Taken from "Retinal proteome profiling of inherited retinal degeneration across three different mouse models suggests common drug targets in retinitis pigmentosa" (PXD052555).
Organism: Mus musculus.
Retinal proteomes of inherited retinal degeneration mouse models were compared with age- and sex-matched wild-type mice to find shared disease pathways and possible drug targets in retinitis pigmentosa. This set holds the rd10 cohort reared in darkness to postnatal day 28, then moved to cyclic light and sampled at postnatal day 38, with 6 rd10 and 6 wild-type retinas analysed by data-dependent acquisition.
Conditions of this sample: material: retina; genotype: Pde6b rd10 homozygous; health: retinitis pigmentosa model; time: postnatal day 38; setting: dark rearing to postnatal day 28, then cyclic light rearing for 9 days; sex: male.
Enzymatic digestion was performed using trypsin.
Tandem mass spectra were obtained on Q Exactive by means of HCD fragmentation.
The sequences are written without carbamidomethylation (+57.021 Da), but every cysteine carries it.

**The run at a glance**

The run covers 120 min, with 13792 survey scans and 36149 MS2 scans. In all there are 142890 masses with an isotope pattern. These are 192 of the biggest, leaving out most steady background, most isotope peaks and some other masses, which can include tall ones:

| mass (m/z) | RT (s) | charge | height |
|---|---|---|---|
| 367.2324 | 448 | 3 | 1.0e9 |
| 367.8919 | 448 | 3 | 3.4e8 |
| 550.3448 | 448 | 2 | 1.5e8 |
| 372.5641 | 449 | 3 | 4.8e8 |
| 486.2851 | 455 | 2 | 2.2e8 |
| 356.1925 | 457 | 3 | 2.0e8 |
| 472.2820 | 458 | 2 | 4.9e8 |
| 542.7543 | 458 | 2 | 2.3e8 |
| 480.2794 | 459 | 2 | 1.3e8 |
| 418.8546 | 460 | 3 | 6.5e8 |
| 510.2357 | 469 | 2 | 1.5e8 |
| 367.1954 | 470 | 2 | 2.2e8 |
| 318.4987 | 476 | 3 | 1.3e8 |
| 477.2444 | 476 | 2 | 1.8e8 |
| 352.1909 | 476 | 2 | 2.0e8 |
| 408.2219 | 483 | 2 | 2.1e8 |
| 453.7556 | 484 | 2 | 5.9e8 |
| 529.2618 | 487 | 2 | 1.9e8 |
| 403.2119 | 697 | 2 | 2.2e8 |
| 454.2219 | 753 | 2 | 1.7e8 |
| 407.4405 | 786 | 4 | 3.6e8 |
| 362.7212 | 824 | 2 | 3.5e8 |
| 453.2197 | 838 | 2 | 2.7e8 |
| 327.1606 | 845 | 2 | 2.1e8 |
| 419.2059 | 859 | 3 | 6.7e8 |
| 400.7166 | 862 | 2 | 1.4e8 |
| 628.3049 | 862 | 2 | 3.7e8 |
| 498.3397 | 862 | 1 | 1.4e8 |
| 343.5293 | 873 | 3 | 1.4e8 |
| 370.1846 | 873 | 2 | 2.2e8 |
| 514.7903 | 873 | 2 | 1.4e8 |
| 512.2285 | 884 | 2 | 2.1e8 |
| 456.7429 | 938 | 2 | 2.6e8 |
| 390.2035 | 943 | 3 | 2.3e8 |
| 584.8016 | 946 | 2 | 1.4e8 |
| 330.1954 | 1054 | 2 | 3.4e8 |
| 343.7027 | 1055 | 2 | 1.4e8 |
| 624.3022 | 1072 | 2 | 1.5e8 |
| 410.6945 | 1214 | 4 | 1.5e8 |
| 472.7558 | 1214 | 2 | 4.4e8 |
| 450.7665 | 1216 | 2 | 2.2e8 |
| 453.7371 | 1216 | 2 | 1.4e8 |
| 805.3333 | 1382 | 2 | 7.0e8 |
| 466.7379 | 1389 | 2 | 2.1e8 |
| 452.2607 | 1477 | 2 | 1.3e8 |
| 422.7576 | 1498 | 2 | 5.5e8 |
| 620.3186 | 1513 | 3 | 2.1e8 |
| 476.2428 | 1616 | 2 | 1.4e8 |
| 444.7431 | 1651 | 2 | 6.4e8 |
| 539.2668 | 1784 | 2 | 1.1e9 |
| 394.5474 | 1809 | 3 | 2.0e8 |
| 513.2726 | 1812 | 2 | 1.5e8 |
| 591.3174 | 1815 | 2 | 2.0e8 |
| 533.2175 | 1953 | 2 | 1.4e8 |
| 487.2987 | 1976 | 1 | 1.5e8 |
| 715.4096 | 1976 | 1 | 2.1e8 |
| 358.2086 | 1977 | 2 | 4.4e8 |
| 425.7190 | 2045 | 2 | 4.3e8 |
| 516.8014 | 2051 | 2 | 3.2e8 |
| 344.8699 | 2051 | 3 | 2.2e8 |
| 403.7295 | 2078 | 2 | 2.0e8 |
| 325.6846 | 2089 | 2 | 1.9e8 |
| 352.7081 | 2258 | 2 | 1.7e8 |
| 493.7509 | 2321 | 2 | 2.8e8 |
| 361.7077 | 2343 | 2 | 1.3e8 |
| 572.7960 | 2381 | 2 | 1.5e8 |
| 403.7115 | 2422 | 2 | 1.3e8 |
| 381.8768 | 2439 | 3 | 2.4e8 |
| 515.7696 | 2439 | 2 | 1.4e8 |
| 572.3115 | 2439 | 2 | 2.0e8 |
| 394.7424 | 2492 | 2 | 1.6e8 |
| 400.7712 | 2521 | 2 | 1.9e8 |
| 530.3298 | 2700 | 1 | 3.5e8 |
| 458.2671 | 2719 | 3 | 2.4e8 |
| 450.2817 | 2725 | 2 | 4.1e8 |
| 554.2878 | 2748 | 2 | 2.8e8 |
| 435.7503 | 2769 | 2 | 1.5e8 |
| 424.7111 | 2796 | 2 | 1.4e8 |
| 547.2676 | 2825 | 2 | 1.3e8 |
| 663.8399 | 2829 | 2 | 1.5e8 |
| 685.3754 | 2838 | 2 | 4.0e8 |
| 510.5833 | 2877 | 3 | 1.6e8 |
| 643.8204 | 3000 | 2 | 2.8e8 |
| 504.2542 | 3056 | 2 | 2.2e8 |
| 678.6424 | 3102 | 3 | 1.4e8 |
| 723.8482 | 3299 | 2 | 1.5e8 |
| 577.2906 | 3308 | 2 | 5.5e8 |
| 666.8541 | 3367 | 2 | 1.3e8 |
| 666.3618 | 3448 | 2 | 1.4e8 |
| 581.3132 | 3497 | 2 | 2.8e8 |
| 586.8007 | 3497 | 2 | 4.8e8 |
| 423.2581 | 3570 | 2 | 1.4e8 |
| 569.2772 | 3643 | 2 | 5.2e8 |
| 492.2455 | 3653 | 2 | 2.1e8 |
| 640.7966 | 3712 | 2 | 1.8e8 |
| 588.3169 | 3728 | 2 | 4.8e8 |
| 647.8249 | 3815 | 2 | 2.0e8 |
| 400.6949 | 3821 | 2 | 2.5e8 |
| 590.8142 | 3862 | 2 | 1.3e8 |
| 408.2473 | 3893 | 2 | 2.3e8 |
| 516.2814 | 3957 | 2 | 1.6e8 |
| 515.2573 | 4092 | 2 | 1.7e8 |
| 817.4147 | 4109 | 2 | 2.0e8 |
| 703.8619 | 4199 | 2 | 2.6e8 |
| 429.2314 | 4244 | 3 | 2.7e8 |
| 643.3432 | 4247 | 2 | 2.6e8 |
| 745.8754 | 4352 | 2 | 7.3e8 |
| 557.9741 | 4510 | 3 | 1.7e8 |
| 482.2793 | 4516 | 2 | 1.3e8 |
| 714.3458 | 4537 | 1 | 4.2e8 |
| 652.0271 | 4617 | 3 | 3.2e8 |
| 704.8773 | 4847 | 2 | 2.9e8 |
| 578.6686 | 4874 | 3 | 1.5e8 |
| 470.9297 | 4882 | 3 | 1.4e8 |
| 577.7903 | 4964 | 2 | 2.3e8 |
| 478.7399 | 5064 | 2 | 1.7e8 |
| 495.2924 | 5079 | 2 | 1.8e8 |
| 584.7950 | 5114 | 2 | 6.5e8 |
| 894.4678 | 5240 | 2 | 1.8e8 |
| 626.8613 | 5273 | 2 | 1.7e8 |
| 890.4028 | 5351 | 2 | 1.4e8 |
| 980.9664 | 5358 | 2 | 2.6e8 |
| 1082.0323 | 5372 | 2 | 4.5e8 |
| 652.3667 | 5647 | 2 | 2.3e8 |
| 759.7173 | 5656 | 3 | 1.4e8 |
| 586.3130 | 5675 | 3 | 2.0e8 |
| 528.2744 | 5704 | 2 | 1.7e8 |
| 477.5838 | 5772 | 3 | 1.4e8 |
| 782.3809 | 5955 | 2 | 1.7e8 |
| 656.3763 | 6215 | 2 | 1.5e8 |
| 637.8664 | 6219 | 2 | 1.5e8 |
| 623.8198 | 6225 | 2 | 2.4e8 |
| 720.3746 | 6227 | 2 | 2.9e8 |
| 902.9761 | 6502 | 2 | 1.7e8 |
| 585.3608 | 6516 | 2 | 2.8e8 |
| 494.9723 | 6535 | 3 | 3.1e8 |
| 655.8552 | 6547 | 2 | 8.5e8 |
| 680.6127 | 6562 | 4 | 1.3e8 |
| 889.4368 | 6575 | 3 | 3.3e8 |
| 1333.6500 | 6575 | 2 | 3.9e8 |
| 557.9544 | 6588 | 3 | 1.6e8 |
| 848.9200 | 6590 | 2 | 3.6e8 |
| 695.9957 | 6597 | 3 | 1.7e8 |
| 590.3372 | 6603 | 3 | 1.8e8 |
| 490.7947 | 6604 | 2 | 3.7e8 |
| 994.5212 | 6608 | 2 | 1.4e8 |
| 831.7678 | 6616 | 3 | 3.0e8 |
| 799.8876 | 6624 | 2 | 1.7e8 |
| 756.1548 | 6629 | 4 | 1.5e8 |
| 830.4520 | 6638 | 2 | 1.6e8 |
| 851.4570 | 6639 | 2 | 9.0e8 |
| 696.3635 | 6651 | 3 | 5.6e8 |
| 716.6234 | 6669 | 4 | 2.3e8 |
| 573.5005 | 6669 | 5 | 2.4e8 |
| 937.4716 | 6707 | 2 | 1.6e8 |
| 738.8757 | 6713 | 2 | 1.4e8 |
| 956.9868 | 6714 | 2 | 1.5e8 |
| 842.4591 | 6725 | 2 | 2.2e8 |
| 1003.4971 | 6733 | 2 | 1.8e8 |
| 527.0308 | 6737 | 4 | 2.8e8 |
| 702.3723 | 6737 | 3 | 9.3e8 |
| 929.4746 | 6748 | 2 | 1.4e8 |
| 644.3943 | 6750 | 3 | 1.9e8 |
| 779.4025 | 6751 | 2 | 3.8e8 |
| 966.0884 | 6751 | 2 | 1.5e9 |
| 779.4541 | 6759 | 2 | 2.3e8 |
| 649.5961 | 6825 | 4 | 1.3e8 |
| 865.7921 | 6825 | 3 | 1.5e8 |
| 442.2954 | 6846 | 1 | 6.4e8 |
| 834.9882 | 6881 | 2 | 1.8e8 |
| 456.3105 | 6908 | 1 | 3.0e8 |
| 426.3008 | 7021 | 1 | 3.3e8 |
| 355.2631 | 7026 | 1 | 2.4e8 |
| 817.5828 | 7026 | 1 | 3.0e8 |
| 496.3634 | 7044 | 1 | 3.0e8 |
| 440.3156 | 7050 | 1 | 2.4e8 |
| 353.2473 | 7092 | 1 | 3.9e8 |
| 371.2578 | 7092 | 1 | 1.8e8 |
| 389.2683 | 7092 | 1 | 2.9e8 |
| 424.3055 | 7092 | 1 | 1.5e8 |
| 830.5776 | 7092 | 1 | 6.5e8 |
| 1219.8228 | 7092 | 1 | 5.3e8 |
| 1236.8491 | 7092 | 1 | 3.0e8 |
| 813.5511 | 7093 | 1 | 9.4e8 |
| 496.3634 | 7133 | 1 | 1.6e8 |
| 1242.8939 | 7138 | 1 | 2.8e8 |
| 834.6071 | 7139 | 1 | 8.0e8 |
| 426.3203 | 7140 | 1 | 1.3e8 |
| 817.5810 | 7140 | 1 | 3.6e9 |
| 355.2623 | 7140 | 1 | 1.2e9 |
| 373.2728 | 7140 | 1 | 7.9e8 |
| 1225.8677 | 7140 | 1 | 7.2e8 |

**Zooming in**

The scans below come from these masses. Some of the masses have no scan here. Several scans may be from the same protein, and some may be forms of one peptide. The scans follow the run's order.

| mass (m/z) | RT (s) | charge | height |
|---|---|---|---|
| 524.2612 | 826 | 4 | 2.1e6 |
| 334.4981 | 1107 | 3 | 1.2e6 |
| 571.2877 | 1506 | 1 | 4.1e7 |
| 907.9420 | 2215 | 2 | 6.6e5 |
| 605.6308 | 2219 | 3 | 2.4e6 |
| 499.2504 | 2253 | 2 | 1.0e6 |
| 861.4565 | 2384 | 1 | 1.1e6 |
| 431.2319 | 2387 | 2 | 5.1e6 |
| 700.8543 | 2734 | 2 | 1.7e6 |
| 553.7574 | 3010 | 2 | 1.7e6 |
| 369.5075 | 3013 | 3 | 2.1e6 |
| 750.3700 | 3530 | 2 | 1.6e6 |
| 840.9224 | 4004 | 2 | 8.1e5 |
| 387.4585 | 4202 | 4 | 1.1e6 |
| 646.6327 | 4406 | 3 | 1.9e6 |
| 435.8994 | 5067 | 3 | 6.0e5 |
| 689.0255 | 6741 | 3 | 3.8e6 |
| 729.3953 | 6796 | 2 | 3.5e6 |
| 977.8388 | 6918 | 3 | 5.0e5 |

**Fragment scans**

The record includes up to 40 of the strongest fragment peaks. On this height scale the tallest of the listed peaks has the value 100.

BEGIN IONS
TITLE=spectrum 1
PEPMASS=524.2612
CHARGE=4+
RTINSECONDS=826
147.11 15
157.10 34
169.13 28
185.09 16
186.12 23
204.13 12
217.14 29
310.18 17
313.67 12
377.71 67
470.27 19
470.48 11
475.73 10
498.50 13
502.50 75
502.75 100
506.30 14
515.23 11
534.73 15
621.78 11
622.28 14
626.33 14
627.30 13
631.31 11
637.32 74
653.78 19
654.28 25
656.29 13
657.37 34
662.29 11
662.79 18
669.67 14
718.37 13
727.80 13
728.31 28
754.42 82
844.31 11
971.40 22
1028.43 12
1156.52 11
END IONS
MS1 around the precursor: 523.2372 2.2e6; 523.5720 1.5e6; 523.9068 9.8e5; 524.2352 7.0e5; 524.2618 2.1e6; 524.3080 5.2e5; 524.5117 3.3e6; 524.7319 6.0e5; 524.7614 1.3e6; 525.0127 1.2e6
Call: SPGTRPEDEADGKPPQREK
Certainty: 90%
Peak identities:
502.75  y18^4+i
754.42  y6
502.50  y18^4
637.32  y17^3
377.71  y6^2
157.10  a2
657.37  y5
470.27  y8^2
662.79  b13-NH3^2+i
185.09  b2
147.11  y1
669.67  y18^3
662.29  b13-NH3^2

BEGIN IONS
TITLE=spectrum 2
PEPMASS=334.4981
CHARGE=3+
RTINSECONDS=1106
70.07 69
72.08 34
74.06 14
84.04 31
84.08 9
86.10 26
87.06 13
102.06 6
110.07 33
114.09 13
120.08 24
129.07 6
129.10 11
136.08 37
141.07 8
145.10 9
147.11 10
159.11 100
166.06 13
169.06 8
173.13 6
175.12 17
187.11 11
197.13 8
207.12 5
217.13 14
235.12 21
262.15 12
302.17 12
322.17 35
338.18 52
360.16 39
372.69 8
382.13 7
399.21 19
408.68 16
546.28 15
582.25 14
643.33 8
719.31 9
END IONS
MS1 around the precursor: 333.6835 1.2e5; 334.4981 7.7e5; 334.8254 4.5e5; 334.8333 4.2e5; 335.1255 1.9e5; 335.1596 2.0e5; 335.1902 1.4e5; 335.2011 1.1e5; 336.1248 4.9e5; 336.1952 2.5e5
Call: EGATPFHSR
Certainty: 99%
Peak identities:
70.07  P immonium
322.17  y5^2
110.07  H immonium
84.04  E-H2O immonium
120.08  F immonium
399.21  y3
175.12  y1
546.28  y4
74.06  T immonium
262.15  y2
372.69  y6^2
643.33  y5
169.06  b2-H2O
102.06  a1

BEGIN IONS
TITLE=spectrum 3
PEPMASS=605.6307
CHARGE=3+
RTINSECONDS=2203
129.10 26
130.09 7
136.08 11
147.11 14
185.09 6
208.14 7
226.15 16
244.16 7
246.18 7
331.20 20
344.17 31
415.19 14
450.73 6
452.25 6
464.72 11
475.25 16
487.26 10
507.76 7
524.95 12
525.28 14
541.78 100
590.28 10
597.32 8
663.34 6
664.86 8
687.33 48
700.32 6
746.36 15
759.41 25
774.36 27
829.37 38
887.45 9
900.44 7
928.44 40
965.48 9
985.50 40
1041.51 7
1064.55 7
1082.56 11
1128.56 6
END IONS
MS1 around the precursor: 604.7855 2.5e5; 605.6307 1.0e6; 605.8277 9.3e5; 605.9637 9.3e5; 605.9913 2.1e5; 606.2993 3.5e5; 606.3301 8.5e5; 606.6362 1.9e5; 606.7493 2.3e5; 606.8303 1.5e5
Call: SPERTEEVLSPDGSPSK
Certainty: 98%
Peak identities:
687.33  y7
928.44  b8
829.37  b7
344.17  y7^2
774.36  y8
129.10  y1-H2O
331.20  y3
475.25  y5
415.19  b7^2
147.11  y1
464.72  b8^2
590.28  y6
887.45  y9
130.09  y1-NH3
900.44  a8
1041.51  b9
1128.56  b10
700.32  b6
185.09  b2

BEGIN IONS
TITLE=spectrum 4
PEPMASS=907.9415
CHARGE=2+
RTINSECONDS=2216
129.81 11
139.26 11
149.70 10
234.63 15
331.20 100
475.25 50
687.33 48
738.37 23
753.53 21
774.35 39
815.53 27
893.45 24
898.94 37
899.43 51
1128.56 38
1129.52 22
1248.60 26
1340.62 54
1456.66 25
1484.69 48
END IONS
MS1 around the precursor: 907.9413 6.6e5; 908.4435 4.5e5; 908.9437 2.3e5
Same neutral mass as scan 3, at another charge and at about the same time. The peaks in common include scan 3's b10, y3, y5, y7 and y8.
Call: SPERTEEVLSPDGSPSK
Certainty: 90%
Peak identities:
331.20  y3
1340.62  b12
899.43  parent-NH3^2
475.25  y5
1484.69  b14
687.33  y7
774.35  y8
1128.56  b10
898.94  parent-H2O^2

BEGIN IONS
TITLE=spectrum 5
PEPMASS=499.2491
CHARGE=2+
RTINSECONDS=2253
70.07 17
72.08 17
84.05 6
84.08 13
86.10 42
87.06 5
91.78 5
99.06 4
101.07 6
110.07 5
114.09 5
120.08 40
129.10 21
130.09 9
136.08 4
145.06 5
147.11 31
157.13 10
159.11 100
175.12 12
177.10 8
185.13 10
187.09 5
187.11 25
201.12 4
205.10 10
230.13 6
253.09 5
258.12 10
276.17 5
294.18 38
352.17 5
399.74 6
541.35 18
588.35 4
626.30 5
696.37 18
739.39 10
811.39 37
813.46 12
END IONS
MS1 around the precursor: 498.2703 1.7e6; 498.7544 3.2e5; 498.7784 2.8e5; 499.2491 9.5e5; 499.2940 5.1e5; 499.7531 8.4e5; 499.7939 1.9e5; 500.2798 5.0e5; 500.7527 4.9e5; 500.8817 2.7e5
Call: SVDGSYTIR
Certainty: 90%
Peak identities:
159.11  a2
86.10  L/I immonium
811.39  y7
187.11  b2
696.37  y6
72.08  V immonium
175.12  y1
145.06  internal GS
136.08  Y immonium

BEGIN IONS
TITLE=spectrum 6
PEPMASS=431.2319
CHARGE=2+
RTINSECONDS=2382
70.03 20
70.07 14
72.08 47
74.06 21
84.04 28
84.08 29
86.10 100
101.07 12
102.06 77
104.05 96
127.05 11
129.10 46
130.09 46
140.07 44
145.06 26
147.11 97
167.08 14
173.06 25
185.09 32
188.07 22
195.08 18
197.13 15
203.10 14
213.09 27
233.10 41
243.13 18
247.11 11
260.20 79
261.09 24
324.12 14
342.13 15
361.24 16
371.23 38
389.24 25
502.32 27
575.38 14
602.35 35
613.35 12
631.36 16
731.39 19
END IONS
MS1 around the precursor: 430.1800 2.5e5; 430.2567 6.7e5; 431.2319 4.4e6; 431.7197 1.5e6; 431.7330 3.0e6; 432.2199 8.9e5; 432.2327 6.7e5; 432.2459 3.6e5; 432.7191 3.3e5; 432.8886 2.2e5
Call: ETELELK
Certainty: 99%
Peak identities:
86.10  L/I immonium
147.11  y1
260.20  y2
102.06  a1
129.10  y1-H2O
130.09  y1-NH3
371.23  y3-H2O
84.08  K-NH3 immonium
84.04  E-H2O immonium
213.09  b2-H2O
502.32  y4
389.24  y3
74.06  T immonium
243.13  internal EL
631.36  y5
342.13  b3-H2O
203.10  a2
613.35  y5-H2O

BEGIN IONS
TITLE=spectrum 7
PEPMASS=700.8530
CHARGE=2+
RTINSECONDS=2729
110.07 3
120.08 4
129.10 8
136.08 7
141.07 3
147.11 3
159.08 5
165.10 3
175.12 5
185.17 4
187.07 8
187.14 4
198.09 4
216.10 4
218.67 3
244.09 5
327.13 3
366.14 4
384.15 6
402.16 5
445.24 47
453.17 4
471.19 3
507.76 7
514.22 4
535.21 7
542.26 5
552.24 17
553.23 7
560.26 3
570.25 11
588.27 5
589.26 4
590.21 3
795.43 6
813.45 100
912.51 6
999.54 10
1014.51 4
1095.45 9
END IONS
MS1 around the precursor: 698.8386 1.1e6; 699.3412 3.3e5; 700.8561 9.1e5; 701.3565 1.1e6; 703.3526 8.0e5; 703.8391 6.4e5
Call: GEGGTSVPASLPGGSK
Certainty: 90%
Peak identities:
813.45  y9
445.24  y5
570.25  b7-H2O
999.54  y11
129.10  y1-H2O
187.07  b2
384.15  b5-H2O
912.51  y10
795.43  y9-H2O
402.16  b5
159.08  a2
588.27  b7
244.09  b3
216.10  a3
560.26  a7
471.19  b6-H2O
147.11  y1

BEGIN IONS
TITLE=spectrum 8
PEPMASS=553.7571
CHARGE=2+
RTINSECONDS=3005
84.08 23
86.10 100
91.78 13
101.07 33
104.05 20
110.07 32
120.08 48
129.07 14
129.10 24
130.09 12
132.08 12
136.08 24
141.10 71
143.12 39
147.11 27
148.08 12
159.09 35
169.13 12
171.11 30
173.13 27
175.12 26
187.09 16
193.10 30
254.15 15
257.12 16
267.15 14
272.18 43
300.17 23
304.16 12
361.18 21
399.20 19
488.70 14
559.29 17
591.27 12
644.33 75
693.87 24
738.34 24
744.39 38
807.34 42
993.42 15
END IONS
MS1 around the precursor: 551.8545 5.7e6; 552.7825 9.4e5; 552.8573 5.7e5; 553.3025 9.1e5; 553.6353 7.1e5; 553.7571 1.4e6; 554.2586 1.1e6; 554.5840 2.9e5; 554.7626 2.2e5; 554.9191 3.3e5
Call: LWCTFHDK
Certainty: 99%
Peak identities:
86.10  L/I immonium
120.08  F immonium
272.18  a2
807.34  y6
159.09  W immonium
110.07  H immonium
147.11  y1
129.10  y1-H2O
84.08  K-NH3 immonium
300.17  b2
399.20  y3
993.42  y7
488.70  y7-NH3^2
130.09  y1-NH3

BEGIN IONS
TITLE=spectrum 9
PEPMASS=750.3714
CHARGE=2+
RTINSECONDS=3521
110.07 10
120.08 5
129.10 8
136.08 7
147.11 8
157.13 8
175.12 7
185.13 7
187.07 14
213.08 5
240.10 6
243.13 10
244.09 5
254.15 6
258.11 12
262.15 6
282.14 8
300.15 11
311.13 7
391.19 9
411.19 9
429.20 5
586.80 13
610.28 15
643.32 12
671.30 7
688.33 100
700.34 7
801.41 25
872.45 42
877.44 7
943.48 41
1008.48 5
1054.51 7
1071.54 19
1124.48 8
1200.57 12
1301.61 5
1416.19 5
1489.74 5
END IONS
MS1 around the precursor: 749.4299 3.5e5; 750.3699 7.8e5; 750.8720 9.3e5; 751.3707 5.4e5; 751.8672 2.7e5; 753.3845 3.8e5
Call: EGLEQAALPAEESR
Certainty: 99%
Peak identities:
688.33  y6
872.45  y8
943.48  y9
801.41  y7
1071.54  y10
610.28  b6-H2O
187.07  b2
258.11  internal EQ
1200.57  y11
300.15  b3
243.13  internal LE
391.19  y3
411.19  b4-H2O
157.13  internal AL-CO
282.14  b3-H2O
175.12  y1
1054.51  y10-NH3
185.13  internal AL
671.30  y6-NH3
240.10  internal EQ-H2O
262.15  y2
429.20  b4

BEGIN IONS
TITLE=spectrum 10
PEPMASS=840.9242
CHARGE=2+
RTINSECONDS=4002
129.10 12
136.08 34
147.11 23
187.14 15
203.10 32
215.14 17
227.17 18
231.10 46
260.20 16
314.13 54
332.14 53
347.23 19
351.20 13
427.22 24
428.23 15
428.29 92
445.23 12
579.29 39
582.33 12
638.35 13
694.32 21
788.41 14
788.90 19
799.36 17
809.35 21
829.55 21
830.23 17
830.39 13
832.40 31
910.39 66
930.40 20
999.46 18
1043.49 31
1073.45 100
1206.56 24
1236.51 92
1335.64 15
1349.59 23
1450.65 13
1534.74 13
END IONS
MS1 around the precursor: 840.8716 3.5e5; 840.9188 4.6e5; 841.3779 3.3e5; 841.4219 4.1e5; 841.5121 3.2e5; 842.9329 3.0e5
Call: RNVEGQDMLYQSLK
Certainty: 99%
Peak identities:
136.08  Y immonium
832.40  parent-NH3^2
1043.49  b9
1206.56  b10
147.11  y1
930.40  b8
347.23  y3
799.36  b7
260.20  y2
1534.74  b13
638.35  y5
129.10  y1-H2O
Apparently also in the isolation window: TETLYYTDDTAMTR, charge 2, m/z 840.87; its peaks: b2 231.10, b3 332.14, y5 579.29, y6 694.32, y8 910.39, y9 1073.45, y10 1236.51, y11 1349.59, y12 1450.65

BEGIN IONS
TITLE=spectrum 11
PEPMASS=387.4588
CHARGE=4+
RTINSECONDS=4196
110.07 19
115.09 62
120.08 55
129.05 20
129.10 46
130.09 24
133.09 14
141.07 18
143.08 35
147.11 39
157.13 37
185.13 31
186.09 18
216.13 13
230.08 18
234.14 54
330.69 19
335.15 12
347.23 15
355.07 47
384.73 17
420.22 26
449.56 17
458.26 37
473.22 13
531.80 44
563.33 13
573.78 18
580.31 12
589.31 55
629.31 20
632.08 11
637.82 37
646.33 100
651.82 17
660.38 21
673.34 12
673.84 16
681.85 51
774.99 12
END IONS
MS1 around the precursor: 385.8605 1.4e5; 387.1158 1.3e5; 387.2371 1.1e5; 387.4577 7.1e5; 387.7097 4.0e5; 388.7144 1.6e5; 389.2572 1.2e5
Call: LAANDFFRHQLSK
Certainty: 99%
Peak identities:
646.33  y10^2
115.09  internal AA-CO
589.31  y9^2
120.08  F immonium
234.14  y2
681.85  y11^2
129.10  y1-H2O
531.80  y8^2
147.11  y1
637.82  y10-NH3^2
458.26  y7^2
157.13  a2
143.08  internal AA
185.13  b2
130.09  y1-NH3
110.07  H immonium
230.08  internal ND
186.09  internal AN
384.73  y6^2
347.23  y3
216.13  y2-H2O
673.34  y11-NH3^2
580.31  y9-H2O^2

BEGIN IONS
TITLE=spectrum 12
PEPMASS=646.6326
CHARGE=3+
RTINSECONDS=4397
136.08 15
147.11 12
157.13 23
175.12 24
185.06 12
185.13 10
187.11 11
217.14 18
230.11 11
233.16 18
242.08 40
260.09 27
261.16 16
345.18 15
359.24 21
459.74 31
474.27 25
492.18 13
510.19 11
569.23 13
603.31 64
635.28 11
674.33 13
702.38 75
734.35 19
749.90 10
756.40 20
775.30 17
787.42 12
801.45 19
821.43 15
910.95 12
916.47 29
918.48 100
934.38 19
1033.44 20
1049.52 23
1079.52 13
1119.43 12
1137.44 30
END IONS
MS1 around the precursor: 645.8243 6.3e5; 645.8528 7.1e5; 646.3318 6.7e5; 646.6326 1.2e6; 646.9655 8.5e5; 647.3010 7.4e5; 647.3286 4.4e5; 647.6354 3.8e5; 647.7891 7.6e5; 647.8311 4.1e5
Call: EDGAHPADTQDVVEDALR
Certainty: 90%
Peak identities:
702.38  y6
603.31  y5
1137.44  b11
916.47  y8
474.27  y4
175.12  y1
359.24  y3
801.45  y7
775.30  b8-H2O
492.18  b5-H2O
569.23  b11^2
1119.43  b11-H2O
510.19  b5

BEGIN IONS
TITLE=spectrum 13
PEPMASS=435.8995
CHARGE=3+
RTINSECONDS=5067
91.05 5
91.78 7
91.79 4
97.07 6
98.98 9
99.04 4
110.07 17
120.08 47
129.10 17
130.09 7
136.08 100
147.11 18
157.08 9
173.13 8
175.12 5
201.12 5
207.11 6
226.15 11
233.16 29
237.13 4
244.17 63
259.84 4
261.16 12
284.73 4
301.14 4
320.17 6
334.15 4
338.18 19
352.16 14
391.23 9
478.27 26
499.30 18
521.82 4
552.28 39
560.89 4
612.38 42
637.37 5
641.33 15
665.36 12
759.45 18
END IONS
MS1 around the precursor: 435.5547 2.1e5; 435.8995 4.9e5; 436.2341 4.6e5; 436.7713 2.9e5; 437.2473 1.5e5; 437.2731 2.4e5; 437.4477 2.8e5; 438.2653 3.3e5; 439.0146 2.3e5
Call: SIHVDIYSFPK
Certainty: 99%
Peak identities:
136.08  Y immonium
244.17  y2
120.08  F immonium
552.28  b5
478.27  y4
338.18  b3
147.11  y1
129.10  y1-H2O
110.07  H immonium
641.33  y5
352.16  internal HVD
665.36  b6
226.15  y2-H2O
391.23  y3
173.13  a2
130.09  y1-NH3
320.17  b3-H2O
201.12  b2
637.37  a6
237.13  internal HV

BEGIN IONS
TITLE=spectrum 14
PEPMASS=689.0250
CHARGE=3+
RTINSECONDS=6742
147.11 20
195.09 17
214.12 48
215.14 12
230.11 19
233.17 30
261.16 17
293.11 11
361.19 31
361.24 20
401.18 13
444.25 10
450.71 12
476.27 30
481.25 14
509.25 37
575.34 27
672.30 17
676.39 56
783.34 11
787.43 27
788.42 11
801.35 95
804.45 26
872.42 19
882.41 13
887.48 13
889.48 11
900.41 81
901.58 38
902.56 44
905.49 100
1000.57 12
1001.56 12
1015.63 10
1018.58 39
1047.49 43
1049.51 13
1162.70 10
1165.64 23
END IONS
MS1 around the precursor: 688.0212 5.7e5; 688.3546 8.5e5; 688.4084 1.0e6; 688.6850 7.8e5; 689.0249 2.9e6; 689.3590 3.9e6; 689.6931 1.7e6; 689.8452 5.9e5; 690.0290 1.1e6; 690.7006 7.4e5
Call: GHSNIYEVFLTQTVDTLK
Certainty: 99%
Peak identities:
905.49  y8
801.35  b7
900.41  b8
676.39  y6
1047.49  b9
1018.58  y9
509.25  b5
476.27  y4
233.17  internal FL-CO
575.34  y5
787.43  y7-NH3
804.45  y7
1165.64  y10
361.24  y3
147.11  y1
872.42  a8
230.11  internal TQ
672.30  b6
261.16  internal FL
195.09  b2
481.25  a5
887.48  y8-H2O
882.41  b8-H2O
401.18  b7^2
450.71  b8^2
215.14  internal LT
1000.57  y9-H2O
1001.56  y9-NH3
783.34  b7-H2O
293.11  internal YE
444.25  y8-H2O^2

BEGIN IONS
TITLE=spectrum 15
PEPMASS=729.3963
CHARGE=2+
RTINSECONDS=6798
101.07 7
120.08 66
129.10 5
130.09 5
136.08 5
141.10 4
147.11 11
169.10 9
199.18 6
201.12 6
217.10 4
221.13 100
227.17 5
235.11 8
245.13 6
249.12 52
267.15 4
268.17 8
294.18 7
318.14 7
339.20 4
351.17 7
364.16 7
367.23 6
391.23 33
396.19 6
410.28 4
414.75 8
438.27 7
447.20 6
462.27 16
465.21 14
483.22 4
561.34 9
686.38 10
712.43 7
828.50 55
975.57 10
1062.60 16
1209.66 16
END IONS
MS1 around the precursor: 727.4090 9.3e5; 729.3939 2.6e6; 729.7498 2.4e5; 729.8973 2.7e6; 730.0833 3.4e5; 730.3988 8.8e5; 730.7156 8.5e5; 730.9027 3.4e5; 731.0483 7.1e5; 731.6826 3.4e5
Call: TFFSFPAVVAPFK
Certainty: 99%
Peak identities:
221.13  a2
120.08  F immonium
828.50  y8
249.12  b2
391.23  y3
462.27  y4
1209.66  y11
1062.60  y10
465.21  b4-H2O
147.11  y1
169.10  internal PA
561.34  y5
268.17  internal PAV
414.75  y8^2
235.11  internal FS
438.27  internal PAVVA
294.18  y2
367.23  internal PAVV
396.19  b3
245.13  internal FP
129.10  y1-H2O
130.09  y1-NH3
141.10  internal PA-CO
483.22  b4
217.10  internal FS-H2O

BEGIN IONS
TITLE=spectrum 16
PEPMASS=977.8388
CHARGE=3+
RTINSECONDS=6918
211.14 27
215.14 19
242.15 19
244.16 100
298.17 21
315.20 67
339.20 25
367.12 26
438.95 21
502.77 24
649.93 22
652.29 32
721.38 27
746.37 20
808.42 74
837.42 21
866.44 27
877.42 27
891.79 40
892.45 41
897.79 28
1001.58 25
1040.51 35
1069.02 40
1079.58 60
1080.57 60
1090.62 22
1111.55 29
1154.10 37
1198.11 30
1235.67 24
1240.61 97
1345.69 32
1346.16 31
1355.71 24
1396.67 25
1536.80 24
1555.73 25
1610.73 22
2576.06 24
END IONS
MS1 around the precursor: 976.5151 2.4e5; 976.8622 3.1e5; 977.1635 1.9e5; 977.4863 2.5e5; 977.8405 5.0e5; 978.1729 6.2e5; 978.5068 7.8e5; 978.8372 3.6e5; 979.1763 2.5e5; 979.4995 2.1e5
Call: LGAPISSGLSDLFDLTSGVGTLSGSYVAPK + a sodium ion in place of a proton (+21.982 Da) (site open)
Certainty: 40%
Peak identities:
244.16  y2
1240.61  y25^2
808.42  y8
315.20  y3
1079.58  y11
1345.69  y27^2
211.14  internal PI
721.38  y7
339.20  b4
502.77  y10-H2O^2
1235.67  y13
1536.80  y16
298.17  y3-NH3
837.42  y17^2
242.15  b3
215.14  internal LT

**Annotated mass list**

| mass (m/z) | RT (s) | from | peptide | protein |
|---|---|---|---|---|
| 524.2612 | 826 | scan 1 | SPGTRPEDEADGKPPQREK | Slc6a6 |
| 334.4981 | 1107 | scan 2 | EGATPFHSR | Slc6a6 |
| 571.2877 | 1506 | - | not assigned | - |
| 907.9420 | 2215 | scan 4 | SPERTEEVLSPDGSPSK | Add3 |
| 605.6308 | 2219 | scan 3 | SPERTEEVLSPDGSPSK | Add3 |
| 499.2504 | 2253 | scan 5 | SVDGSYTIR | Vcam1 |
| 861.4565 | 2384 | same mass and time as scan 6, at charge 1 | ETELELK | Septin8 |
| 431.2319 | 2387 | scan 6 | ETELELK | Septin8 |
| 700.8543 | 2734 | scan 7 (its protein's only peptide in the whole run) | GEGGTSVPASLPGGSK | Znf385a (rests on one peptide) |
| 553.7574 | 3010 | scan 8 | LWCTFHDK | Akr1b1 |
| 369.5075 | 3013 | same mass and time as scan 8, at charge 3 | LWCTFHDK | Akr1b1 |
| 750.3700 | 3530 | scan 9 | EGLEQAALPAEESR | Tmx4 |
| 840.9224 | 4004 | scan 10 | RNVEGQDMLYQSLK | Ap1b1 (or a close relative) |
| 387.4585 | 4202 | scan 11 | LAANDFFRHQLSK | Slc25a22 |
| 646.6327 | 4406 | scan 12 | EDGAHPADTQDVVEDALR | Tmx4 |
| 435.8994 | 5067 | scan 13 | SIHVDIYSFPK | Vcam1 |
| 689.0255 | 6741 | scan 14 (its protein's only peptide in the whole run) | GHSNIYEVFLTQTVDTLK | Isg15 (rests on one peptide) |
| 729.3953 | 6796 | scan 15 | TFFSFPAVVAPFK | Gars1 |
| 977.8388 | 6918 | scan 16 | LGAPISSGLSDLFDLTSGVGTLSGSYVAPK, carrying a sodium ion in place of a proton (+21.982 Da) at an undetermined site (only a guess) | Ap1b1, if the peptide is right |

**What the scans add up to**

- Scans 1 and 2: 2 peptides of Sodium- and chloride-dependent taurine transporter (Slc6a6, O35316). These scans cover residues 25-43 and 593-601 of its 621 residues.
- Scans 5 and 13: 2 peptides of Vascular cell adhesion protein 1 (Vcam1, P29533). These scans cover residues 107-117 and 648-656 of its 739 residues.
- Scans 9 and 12: 2 peptides of Thioredoxin-related transmembrane protein 4 (Tmx4, Q8C0L0). These scans cover residues 21-34 and 307-324 of its 335 residues.